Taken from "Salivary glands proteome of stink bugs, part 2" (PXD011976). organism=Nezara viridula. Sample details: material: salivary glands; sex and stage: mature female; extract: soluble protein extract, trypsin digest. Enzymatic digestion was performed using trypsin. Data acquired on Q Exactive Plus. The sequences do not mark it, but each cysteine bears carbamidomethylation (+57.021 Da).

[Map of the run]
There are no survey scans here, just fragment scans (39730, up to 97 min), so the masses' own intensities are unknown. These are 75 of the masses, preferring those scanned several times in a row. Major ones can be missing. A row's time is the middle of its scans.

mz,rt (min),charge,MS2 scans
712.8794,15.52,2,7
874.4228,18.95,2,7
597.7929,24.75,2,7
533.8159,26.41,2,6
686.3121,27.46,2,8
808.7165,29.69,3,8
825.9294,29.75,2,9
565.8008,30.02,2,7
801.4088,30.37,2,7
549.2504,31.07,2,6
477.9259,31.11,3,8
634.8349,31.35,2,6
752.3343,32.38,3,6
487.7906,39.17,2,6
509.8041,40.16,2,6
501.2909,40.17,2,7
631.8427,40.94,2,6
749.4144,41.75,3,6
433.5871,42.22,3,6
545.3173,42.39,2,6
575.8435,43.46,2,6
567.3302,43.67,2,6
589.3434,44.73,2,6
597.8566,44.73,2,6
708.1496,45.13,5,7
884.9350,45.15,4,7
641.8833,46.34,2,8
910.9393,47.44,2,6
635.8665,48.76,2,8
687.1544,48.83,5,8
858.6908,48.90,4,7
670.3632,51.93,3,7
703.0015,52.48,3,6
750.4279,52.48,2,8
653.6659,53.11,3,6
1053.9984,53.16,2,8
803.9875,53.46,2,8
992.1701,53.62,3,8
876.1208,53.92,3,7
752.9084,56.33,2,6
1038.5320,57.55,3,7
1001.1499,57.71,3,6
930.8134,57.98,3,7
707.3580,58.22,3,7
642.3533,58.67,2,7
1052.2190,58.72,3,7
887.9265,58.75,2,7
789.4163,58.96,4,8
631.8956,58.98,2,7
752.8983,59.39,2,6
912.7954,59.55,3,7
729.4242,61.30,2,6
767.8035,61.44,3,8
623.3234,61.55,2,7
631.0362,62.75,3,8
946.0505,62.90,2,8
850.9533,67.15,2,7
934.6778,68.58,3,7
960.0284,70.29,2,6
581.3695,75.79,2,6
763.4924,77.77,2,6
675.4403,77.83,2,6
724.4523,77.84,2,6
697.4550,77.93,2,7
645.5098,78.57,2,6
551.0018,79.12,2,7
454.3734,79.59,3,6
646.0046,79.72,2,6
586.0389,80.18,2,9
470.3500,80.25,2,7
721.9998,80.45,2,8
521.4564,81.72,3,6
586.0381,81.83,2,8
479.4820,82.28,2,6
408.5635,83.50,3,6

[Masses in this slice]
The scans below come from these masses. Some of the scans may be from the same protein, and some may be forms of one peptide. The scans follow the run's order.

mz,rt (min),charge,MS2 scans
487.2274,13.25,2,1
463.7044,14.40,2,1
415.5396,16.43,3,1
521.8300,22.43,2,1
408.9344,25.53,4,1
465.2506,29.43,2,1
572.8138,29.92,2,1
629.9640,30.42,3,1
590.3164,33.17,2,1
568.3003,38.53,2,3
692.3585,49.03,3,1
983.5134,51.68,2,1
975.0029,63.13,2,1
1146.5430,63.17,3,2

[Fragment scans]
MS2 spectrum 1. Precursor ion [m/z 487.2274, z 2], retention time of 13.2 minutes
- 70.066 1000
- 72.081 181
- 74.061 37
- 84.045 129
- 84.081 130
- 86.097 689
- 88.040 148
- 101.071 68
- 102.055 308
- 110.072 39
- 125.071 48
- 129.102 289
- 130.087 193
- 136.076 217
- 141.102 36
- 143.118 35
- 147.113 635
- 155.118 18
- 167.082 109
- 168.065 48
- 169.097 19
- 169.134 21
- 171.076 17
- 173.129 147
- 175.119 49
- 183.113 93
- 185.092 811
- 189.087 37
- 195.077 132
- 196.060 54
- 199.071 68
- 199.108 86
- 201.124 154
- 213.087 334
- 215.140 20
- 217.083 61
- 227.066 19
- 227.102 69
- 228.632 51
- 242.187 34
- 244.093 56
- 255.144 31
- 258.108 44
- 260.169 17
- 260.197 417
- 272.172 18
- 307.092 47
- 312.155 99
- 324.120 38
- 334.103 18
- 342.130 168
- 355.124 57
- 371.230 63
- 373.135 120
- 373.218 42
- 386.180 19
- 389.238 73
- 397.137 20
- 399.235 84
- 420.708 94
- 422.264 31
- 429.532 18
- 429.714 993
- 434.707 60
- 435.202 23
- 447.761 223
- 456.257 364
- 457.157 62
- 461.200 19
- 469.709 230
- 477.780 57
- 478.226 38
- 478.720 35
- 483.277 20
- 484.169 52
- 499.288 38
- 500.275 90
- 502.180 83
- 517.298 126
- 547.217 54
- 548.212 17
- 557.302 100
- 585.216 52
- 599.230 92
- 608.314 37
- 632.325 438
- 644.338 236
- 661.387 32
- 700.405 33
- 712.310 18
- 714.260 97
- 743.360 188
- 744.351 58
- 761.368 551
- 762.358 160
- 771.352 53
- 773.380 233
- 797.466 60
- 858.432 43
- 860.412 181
Assignments:
70.066,immonium P
429.714,y7^2+
185.092,a2
86.097,immonium L/I
147.113,y1
761.368,y6
632.325,y5
260.197,y2
213.087,b2
102.055,immonium E
129.102,y1-H2O
130.087,y1-NH3
743.360,y6-H2O
342.130,b3
88.040,a1
195.077,b2-H2O
84.081,immonium K-NH3
84.045,immonium E-H2O
517.298,y4
373.135,int. EDQ
714.260,b6
420.708,y7-H2O^2+
599.230,int. PEDQE
500.275,y4-NH3
199.108,int. PE-CO
502.180,int. EDQE
389.238,y3
227.102,int. PE
101.071,immonium Q
371.230,y3-H2O
457.157,b4
355.124,int. EDQ-H2O
244.093,int. DQ
585.216,b5
258.108,int. QE
478.226,precursor-H2O^2+
499.288,y4-H2O
324.120,b3-H2O
242.187,y2-H2O
Proposed peptide: DPEDQEIK
How sure: high
From: Cystatin domain-containing protein (NEZAVI_LOCUS408, A0A9P0DY09)

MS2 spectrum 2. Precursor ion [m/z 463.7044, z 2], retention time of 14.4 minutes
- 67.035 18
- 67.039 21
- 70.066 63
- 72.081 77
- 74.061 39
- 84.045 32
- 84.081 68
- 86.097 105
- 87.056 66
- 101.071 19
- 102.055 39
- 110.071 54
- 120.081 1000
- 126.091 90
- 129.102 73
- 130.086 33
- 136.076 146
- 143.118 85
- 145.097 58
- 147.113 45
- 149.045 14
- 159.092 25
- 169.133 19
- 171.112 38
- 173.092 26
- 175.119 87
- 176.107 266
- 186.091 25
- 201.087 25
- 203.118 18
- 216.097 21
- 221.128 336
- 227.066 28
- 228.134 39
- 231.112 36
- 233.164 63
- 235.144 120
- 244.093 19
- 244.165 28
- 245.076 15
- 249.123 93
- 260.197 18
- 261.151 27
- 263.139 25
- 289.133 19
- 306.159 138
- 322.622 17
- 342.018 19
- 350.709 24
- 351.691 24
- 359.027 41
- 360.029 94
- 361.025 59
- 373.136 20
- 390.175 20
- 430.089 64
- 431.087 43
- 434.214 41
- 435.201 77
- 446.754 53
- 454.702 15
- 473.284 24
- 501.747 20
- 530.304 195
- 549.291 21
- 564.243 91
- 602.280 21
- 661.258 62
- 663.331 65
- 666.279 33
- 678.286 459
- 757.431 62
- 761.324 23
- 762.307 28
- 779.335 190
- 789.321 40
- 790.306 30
Assignments:
120.081,immonium F
678.286,y5
221.128,a2
779.335,y6
306.159,y2
249.123,b2
564.243,y4
175.119,y1
435.201,y3
87.056,immonium N
661.258,y5-NH3
102.055,immonium E
74.061,immonium T
231.112,b2-H2O
84.045,immonium E-H2O
762.307,y6-NH3
761.324,y6-H2O
216.097,int. TN
390.175,y6^2+
373.136,int. NEE
244.093,int. NE
289.133,y2-NH3
454.702,precursor-H2O^2+
Proposed peptide: FTNEEMR
How sure: high
From: Methionine aminopeptidase 2 (NEZAVI_LOCUS5968, A0A9P0MH79)

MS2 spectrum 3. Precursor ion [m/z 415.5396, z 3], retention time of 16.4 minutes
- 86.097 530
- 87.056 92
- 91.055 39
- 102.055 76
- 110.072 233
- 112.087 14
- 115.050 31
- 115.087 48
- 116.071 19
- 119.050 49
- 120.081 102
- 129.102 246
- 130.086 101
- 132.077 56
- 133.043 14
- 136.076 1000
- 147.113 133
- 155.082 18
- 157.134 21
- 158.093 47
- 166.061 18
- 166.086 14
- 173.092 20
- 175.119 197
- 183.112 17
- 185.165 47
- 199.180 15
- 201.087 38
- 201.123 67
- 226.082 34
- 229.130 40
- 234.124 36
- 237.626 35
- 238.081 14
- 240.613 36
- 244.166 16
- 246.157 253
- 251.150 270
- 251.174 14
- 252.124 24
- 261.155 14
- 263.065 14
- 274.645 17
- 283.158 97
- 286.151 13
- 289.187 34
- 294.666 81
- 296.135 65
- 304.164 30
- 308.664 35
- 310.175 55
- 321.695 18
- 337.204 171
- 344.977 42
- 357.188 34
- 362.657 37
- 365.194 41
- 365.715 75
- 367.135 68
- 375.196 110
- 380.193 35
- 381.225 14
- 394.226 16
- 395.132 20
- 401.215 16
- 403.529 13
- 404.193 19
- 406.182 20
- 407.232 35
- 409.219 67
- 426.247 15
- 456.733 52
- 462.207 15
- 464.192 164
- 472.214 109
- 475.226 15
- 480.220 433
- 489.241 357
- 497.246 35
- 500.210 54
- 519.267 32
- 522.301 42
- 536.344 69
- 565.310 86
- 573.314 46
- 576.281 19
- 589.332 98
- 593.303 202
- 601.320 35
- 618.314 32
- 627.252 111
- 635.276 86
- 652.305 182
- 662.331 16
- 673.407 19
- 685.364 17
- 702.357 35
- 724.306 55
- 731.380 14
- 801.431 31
Assignments:
136.076,immonium Y
86.097,immonium L/I
480.220,b4
489.241,y4
251.150,b2
246.157,y2
110.072,immonium H
593.303,b5
175.119,y1
652.305,y5
375.196,y3
472.214,y4-NH3
87.056,immonium N
565.310,a5
635.276,y5-NH3
102.055,immonium E
367.135,int. HND
158.093,y1-NH3
365.194,b3
229.130,y2-NH3
201.087,int. EA
240.613,b4^2+
357.188,y3-H2O
173.092,int. EA-CO
576.281,b5-NH3
462.207,b4-H2O
112.087,immonium R-NH3
Proposed peptide: LHNDIYNEAR
How sure: high
From: Methionine aminopeptidase 2 (NEZAVI_LOCUS5968, A0A9P0MH79)

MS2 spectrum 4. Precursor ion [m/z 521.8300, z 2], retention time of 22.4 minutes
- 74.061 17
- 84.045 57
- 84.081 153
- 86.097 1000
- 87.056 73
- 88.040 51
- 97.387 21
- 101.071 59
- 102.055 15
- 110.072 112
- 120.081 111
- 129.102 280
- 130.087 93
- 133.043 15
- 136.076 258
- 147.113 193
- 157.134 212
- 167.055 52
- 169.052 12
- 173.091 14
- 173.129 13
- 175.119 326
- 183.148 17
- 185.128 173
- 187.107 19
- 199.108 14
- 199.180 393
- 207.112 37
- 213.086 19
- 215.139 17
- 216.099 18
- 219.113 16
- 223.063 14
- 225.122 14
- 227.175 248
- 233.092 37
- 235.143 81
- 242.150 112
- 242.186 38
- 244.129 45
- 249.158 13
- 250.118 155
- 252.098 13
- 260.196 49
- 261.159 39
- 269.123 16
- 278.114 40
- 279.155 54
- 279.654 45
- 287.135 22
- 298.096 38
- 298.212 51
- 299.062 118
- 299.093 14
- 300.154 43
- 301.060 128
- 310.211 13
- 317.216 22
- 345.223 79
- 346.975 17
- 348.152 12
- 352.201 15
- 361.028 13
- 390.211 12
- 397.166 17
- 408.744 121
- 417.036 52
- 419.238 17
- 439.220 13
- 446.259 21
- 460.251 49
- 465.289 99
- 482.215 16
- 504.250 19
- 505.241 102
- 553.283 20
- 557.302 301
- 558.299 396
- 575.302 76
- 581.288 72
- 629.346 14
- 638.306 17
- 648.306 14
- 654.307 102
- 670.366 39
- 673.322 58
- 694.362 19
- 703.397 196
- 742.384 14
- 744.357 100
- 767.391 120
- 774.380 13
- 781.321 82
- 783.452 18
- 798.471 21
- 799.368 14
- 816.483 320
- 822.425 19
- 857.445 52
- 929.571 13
Assignments:
86.097,immonium L/I
199.180,a2
816.483,y7
129.102,y1-H2O
227.175,b2
703.397,y6
147.113,y1
84.081,immonium K-NH3
408.744,y7^2+
465.289,y8^2+
130.087,y1-NH3
575.302,y5
84.045,immonium E-H2O
260.196,y2
300.154,int. EGL
242.186,y2-H2O
317.216,y3
798.471,y7-H2O
446.259,y4
783.452,b7
102.055,immonium E
352.201,y6^2+
929.571,y8
Proposed peptide: LLIKEEGLK
How sure: high
From: Methionine aminopeptidase 2 (NEZAVI_LOCUS5968, A0A9P0MH79)

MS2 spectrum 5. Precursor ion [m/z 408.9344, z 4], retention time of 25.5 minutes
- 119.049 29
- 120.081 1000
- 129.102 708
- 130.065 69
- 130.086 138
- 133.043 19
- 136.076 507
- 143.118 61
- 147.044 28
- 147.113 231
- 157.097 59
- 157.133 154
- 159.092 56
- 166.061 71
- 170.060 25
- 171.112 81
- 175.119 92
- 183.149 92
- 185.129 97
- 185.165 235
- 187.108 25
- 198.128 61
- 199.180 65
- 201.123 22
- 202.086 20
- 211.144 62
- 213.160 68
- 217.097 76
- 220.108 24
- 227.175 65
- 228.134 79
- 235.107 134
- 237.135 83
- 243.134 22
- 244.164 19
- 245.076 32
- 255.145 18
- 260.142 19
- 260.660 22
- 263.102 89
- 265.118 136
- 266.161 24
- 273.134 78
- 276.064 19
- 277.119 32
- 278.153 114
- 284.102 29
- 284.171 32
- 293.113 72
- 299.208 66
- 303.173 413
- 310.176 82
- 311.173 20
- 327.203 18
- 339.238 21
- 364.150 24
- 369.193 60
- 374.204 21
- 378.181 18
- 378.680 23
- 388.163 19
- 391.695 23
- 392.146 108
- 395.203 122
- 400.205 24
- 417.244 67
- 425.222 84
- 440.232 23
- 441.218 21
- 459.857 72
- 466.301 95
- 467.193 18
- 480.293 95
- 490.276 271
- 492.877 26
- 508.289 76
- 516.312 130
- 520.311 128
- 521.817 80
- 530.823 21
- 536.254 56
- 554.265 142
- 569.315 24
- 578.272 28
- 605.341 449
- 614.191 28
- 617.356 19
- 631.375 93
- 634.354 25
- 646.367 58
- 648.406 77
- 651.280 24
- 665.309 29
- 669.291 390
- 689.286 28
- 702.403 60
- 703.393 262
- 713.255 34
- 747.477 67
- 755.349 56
Assignments:
129.102,a2
136.076,immonium Y
669.291,b12-H2O^2+
147.113,y1
130.086,y1-NH3
278.153,y2
459.857,y11^3+
157.097,b2
665.309,y5
689.286,y11^2+
578.272,y4
492.877,y12^3+
441.218,y3
388.163,int. SHY
260.142,y2-H2O
Proposed peptide: GVVHDDMDVSHYMK
How sure: high
From: Methionine aminopeptidase 2 (NEZAVI_LOCUS5968, A0A9P0MH79)

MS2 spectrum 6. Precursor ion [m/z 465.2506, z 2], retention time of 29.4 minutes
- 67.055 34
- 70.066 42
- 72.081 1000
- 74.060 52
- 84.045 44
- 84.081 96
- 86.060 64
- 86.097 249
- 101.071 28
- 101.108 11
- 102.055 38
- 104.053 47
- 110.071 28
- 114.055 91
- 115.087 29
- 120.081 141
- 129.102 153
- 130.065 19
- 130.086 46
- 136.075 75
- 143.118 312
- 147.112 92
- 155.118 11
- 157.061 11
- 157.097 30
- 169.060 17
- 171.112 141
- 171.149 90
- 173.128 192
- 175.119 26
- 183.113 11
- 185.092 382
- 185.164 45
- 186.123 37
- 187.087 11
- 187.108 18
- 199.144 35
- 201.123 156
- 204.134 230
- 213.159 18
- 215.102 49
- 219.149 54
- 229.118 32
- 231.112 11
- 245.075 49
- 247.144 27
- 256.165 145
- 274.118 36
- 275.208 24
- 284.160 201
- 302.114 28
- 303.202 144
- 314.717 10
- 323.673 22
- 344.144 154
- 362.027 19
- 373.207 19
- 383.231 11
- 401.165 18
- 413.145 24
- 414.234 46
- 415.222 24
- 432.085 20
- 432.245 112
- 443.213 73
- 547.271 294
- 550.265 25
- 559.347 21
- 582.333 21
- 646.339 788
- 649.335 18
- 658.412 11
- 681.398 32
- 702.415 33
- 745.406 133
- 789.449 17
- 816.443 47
Assignments:
72.081,immonium V
646.339,y6
185.092,b2
143.118,int. AV-CO
547.271,y5
204.134,y2
284.160,b3
201.123,int. EV-CO
344.144,int. VDE
129.102,y1-H2O
256.165,a3
303.202,y3
171.112,int. AV
745.406,y7
432.245,y4
84.081,immonium K-NH3
147.112,y1
114.055,b1
171.149,int. VV-CO
443.213,int. VVDE
86.060,a1
245.075,int. DE
215.102,int. VD
816.443,y8
130.086,y1-NH3
414.234,y4-H2O
84.045,immonium E-H2O
102.055,immonium E
186.123,y2-H2O
199.144,int. VV
229.118,int. EV
157.097,a2
415.222,y4-NH3
323.673,y6^2+
373.207,y7^2+
187.108,y2-NH3
401.165,int. DEVG
383.231,b4
101.108,immonium K
Proposed peptide: (ac)-AAVVDEVGK
How sure: high
From: Methionine aminopeptidase 2 (NEZAVI_LOCUS5968, A0A9P0MH79)

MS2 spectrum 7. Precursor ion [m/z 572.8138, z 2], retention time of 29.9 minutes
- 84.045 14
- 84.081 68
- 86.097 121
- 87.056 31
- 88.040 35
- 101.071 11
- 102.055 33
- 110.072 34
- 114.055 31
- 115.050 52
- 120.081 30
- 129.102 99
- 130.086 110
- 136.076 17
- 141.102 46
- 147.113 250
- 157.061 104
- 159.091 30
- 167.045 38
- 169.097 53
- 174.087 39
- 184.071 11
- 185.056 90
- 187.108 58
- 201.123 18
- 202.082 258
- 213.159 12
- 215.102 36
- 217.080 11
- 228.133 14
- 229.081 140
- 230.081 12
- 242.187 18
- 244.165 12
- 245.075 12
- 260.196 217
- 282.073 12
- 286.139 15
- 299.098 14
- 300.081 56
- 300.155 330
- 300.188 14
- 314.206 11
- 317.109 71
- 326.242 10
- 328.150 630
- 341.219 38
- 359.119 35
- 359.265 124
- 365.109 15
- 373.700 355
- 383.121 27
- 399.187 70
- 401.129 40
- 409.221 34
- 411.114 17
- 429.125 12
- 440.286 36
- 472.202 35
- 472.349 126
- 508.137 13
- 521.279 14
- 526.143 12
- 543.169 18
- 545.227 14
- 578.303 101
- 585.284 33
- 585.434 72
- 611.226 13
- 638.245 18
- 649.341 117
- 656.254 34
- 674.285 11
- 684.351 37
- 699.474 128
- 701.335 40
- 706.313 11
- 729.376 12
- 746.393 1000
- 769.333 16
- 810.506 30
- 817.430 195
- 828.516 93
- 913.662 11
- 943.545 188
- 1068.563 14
Assignments:
202.082,b2
147.113,y1
260.196,y2
943.545,y8
699.474,y6
472.349,y4
359.265,y3
86.097,immonium L/I
130.086,y1-NH3
129.102,y1-H2O
828.516,y7
185.056,b2-NH3
585.434,y5
317.109,b3
84.081,immonium K-NH3
300.081,b3-NH3
174.087,a2
341.219,int. NIL
440.286,int. NILV
88.040,immonium D
359.119,int. NDE
472.202,int. DENI
656.254,b6-NH3
102.055,immonium E
87.056,immonium N
810.506,y7-H2O
242.187,y2-H2O
543.169,b5-NH3
769.333,b7-NH3
84.045,immonium E-H2O
299.098,b3-H2O
429.125,b4-NH3
184.071,b2-H2O
326.242,int. ILV
Proposed peptide: SNDENILVIK
How sure: high
From: Cystatin domain-containing protein (NEZAVI_LOCUS408, A0A9P0DY09)

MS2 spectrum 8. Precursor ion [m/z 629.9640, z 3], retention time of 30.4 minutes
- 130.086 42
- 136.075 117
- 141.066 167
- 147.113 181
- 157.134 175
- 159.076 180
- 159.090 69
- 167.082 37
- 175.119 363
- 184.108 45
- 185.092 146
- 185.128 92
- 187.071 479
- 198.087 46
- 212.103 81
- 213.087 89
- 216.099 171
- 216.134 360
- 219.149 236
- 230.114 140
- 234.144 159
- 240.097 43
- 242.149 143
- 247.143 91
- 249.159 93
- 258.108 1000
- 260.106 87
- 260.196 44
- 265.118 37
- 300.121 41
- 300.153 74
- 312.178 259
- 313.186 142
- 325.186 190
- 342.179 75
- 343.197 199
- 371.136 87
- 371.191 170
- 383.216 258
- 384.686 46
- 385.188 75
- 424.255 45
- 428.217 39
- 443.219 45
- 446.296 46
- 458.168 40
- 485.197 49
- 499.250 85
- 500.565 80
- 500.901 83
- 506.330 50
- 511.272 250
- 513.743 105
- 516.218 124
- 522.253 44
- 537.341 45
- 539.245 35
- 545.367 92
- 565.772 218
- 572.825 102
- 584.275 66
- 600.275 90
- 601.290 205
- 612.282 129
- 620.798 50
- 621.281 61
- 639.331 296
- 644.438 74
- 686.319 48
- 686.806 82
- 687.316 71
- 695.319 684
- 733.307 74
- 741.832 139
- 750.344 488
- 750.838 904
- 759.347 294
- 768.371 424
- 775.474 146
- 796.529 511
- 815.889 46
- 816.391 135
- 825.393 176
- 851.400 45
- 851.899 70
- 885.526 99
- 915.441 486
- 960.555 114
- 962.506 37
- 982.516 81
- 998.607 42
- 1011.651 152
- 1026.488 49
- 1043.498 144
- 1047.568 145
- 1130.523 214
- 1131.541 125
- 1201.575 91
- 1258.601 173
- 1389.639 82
Assignments:
258.108,b3
750.838,y13-NH3^2+
695.319,y12^2+
750.344,y13-H2O^2+
915.441,y7
187.071,b2
768.371,y6
175.119,y1
639.331,y5
759.347,y13^2+
312.178,y2
383.216,y3
511.272,y4
565.772,y9^2+
1130.523,y9
601.290,y10^2+
343.197,a4
159.076,a2
157.134,int. AL-CO
1258.601,y11
216.099,int. SQ
371.191,b4
1043.498,y8
242.149,int. LQ
313.186,int. ALQ
230.114,a3
612.282,b6-H2O
513.743,y8-NH3^2+
185.128,int. AL
1201.575,y10
260.106,int. QM
499.250,b5
1389.639,y12
686.806,y12-NH3^2+
300.153,int. DAL
687.316,b7
851.899,y15^2+ isotope
621.281,y11-NH3^2+
620.798,y11-H2O^2+
686.319,y12-H2O^2+
384.686,y6^2+
815.889,y14^2+
198.087,int. SQ-H2O
851.400,y15^2+
522.253,y8^2+
240.097,b3-H2O
Proposed peptide: ADALQMGASQFEQQAHR
How sure: high
From: V-SNARE coiled-coil homology domain-containing protein (NEZAVI_LOCUS8386, A0A9P0MIM1)

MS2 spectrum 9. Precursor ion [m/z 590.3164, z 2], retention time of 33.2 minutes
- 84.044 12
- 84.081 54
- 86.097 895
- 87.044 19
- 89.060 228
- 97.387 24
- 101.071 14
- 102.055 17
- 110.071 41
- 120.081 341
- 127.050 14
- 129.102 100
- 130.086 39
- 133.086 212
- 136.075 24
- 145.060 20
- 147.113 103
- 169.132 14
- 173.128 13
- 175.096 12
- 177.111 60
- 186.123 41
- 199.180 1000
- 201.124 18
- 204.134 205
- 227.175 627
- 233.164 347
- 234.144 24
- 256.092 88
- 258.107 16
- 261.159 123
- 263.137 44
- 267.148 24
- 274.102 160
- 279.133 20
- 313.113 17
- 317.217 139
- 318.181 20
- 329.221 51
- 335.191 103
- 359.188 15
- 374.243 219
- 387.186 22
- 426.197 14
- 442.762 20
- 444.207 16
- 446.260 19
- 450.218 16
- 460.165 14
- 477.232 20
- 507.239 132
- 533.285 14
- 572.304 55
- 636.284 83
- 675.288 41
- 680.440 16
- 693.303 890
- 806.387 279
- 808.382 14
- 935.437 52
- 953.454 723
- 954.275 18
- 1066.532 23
Assignments:
199.180,a2
86.097,immonium L/I
693.303,y7
953.454,y9
227.175,b2
233.164,int. IF-CO
120.081,immonium F
806.387,y8
374.243,b3
274.102,int. GDT
507.239,y5
261.159,int. IF
335.191,y3
147.113,y1
129.102,y1-H2O
256.092,int. GDT-H2O
636.284,y6
84.081,immonium K-NH3
935.437,y9-H2O
675.288,y7-H2O
130.086,y1-NH3
234.144,y2
1066.532,y10
318.181,int. FIG
477.232,y9^2+
102.055,immonium E
450.218,y4
84.044,immonium E-H2O
Proposed peptide: LIFIGEGDTSK
How sure: high
From: Cystatin domain-containing protein (NEZAVI_LOCUS408, A0A9P0DY09)

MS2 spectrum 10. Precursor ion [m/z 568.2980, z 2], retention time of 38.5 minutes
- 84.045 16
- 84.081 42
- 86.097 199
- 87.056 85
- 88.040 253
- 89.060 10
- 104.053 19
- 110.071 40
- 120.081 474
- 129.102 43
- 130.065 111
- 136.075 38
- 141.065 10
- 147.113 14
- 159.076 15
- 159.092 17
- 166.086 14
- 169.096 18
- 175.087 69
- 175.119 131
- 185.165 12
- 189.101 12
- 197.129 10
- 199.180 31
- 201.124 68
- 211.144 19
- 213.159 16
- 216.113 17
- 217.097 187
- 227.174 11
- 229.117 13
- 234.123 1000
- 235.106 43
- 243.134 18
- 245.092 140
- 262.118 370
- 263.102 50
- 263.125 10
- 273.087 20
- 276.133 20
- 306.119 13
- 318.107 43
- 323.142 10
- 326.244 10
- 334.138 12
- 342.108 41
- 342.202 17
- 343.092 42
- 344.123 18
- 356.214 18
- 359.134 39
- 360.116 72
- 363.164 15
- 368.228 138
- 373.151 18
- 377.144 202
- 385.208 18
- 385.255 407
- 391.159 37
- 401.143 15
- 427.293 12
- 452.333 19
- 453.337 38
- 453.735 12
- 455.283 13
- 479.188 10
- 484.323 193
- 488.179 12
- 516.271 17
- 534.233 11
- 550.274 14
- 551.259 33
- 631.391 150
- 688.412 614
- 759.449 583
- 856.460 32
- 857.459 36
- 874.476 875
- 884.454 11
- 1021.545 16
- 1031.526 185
Assignments:
234.123,a2
874.476,y8
688.412,y6
759.449,y7
120.081,immonium F
385.255,y3
262.118,b2
88.040,immonium D
377.144,b3
86.097,immonium L/I
484.323,y4
631.391,y5
245.092,b2-NH3
368.228,y3-NH3
175.119,y1
87.056,a1
360.116,b3-NH3
263.102,int. FD
235.106,int. FD-CO
359.134,b3-H2O
391.159,int. FDAG
856.460,y8-H2O
276.133,int. AGF
211.144,int. PL
1021.545,y9
488.179,b5-NH3
334.138,int. FDA
197.129,int. VP
Proposed peptide: NFDAGFVPLR
How sure: high
From: Methionine aminopeptidase 2 (NEZAVI_LOCUS5968, A0A9P0MH79)

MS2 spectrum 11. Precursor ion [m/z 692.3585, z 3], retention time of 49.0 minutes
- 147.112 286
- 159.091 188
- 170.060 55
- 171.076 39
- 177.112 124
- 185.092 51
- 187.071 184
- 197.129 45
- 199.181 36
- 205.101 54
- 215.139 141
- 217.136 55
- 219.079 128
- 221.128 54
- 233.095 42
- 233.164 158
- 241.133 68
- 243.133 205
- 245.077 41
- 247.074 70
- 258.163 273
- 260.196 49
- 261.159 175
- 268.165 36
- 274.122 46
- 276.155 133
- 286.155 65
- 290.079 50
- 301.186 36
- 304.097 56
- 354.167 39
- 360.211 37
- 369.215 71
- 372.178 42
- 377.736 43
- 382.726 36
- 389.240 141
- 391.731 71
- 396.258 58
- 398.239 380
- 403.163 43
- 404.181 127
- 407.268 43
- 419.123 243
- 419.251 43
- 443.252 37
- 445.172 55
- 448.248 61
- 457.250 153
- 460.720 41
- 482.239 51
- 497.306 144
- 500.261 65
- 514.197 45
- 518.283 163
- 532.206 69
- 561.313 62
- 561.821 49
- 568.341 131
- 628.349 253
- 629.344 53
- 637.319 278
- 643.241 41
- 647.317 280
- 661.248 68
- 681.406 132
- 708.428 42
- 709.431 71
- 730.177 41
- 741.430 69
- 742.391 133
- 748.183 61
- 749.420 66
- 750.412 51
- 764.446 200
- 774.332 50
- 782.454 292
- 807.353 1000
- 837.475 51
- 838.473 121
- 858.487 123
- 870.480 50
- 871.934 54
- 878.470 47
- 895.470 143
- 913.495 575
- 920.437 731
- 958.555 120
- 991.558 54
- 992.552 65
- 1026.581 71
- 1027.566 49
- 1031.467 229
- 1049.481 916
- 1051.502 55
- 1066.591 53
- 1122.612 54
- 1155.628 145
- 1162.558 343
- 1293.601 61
Assignments:
807.353,y6
1049.481,y8
920.437,y7
913.495,b8
1162.558,y9
782.454,b7
147.112,y1
647.317,y5
258.163,a2
419.123,int. CEE
1031.467,y8-H2O
243.133,int. IE
764.446,b7-H2O
159.091,immonium W
518.283,y4
457.250,b8^2+
1155.628,b10
215.139,int. IT
389.240,y3
276.155,y2
681.406,b6
404.181,y6^2+
391.731,b7^2+
1026.581,b9
369.215,int. PGIT
532.206,int. ELCE
286.155,b2
448.248,b8-H2O^2+
1293.601,y10
396.258,int. KPGI
205.101,int. TM-CO
290.079,int. CE
274.122,int. LC
197.129,int. IT-H2O
403.163,int. ELC
372.178,int. EEL
233.095,int. TM
460.720,y7^2+
354.167,int. EEL-H2O
382.726,b7-H2O^2+
268.165,int. PGI
Proposed peptide: WVKPGITMIELCEELEK
How sure: high
From: Methionine aminopeptidase 2 (NEZAVI_LOCUS5968, A0A9P0MH79)

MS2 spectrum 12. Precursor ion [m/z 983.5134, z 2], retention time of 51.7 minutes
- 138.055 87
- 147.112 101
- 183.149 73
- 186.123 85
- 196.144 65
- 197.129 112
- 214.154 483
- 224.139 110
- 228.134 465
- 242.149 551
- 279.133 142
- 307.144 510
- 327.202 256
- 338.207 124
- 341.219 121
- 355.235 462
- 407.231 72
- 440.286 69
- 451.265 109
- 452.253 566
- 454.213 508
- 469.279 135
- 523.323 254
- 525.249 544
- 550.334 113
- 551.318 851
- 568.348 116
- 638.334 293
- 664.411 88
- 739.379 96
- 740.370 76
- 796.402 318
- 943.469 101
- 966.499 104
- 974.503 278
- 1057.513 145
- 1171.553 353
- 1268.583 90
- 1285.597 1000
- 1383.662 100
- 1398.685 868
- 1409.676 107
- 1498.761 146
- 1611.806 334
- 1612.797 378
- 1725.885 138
Assignments:
1285.597,y11
1398.685,y12
551.318,b5-NH3
452.253,b4-NH3
242.149,b2
525.249,y4
307.144,y2
454.213,y3
214.154,a2
228.134,int. LN
355.235,b3
1612.797,y14 isotope
1171.553,y10
1611.806,y14
796.402,y7
638.334,y5
974.503,precursor-H2O^2+
327.202,int. LNV
1057.513,y9
469.279,b4
338.207,b3-NH3
341.219,int. LLN
568.348,b5
550.334,b5-H2O
224.139,b2-H2O
451.265,b4-H2O
147.112,y1
943.469,y8
739.379,y6
1268.583,y11-NH3
664.411,b6-NH3
740.370,y13-H2O^2+
440.286,int. LLNV
Proposed peptide: QLLNVINNNFGTLAFCK
How sure: high
From: Methionine aminopeptidase 2 (NEZAVI_LOCUS5968, A0A9P0MH79)

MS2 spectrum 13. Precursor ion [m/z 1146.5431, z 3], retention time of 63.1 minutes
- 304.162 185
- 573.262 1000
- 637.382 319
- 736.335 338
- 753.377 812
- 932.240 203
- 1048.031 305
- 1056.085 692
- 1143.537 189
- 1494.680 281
Assignments:
573.262,y5
753.377,b7
736.335,y6
304.162,y2
Proposed peptide: QTDPPTIPVSNLFSEGNFPVGLEMMYPGDER
How sure: low
From: Methionine aminopeptidase 2 (NEZAVI_LOCUS5968, A0A9P0MH79), if the peptide is right

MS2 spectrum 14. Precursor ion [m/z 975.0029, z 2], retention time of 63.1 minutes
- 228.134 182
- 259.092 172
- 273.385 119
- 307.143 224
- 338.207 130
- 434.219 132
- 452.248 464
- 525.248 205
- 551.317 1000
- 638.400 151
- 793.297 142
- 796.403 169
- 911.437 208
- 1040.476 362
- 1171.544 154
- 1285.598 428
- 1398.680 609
Compared with scan 12, the neutral mass is about 17.02 Da lighter. The peaks in common include scan 12's y2, y4, y7, y10, y11 and y12. Moved by the same mass: that scan's b3 to 338.207, b4 to 452.248, b5 to 551.317.
Assignments:
551.317,b5
1398.680,y12
452.248,b4
1285.598,y11
1040.476,y9-NH3
307.143,y2
525.248,y4
228.134,int. LN
796.403,y7
1171.544,y10
338.207,b3
Proposed peptide: (pyro)-QLLNVINNNFGTLAFCK
How sure: high
From: Methionine aminopeptidase 2 (NEZAVI_LOCUS5968, A0A9P0MH79)

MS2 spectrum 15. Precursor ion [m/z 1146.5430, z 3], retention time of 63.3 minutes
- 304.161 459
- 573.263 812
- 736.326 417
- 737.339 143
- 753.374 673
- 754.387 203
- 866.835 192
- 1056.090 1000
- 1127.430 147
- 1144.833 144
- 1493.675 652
Assignments:
573.263,y5
753.374,b7
1493.675,y13
304.161,y2
736.326,y6
Proposed peptide: QTDPPTIPVSNLFSEGNFPVGLEMMYPGDER
How sure: low
From: Methionine aminopeptidase 2 (NEZAVI_LOCUS5968, A0A9P0MH79), if the peptide is right

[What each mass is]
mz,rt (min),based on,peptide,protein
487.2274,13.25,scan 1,DPEDQEIK,Cystatin domain-containing protein (A0A9P0DY09)
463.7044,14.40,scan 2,FTNEEMR,Methionine aminopeptidase 2 (A0A9P0MH79)
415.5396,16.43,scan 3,LHNDIYNEAR,Methionine aminopeptidase 2 (A0A9P0MH79)
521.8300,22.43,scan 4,LLIKEEGLK,Methionine aminopeptidase 2 (A0A9P0MH79)
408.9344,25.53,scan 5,GVVHDDMDVSHYMK,Methionine aminopeptidase 2 (A0A9P0MH79)
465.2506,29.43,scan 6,(ac)-AAVVDEVGK,Methionine aminopeptidase 2 (A0A9P0MH79)
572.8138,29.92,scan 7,SNDENILVIK,Cystatin domain-containing protein (A0A9P0DY09)
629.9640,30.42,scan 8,ADALQMGASQFEQQAHR,V-SNARE coiled-coil homology domain-containing protein (A0A9P0MIM1)
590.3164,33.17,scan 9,LIFIGEGDTSK,Cystatin domain-containing protein (A0A9P0DY09)
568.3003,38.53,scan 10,NFDAGFVPLR,Methionine aminopeptidase 2 (A0A9P0MH79)
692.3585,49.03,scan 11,WVKPGITMIELCEELEK,Methionine aminopeptidase 2 (A0A9P0MH79)
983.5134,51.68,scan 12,QLLNVINNNFGTLAFCK,Methionine aminopeptidase 2 (A0A9P0MH79)
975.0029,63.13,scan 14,(pyro)-QLLNVINNNFGTLAFCK,Methionine aminopeptidase 2 (A0A9P0MH79)
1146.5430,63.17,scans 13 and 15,QTDPPTIPVSNLFSEGNFPVGLEMMYPGDER (uncertain),"Methionine aminopeptidase 2 (A0A9P0MH79), if the peptide is right"

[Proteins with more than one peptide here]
- Scans 1, 7 and 9: 3 peptides of Cystatin domain-containing protein (NEZAVI_LOCUS408, A0A9P0DY09). These scans cover residues 78-85, 99-108 and 124-134 of its 163 residues.
- Scans 2, 3, 4, 5, 6, 10, 11, 12 and 14: 8 peptides of Methionine aminopeptidase 2 (NEZAVI_LOCUS5968, A0A9P0MH79). These scans cover residues 2-10, 134-140, 145-154, 170-186, 190-198, 356-379 and 385-401 of its 462 residues. Scans 13 and 15 may belong here too.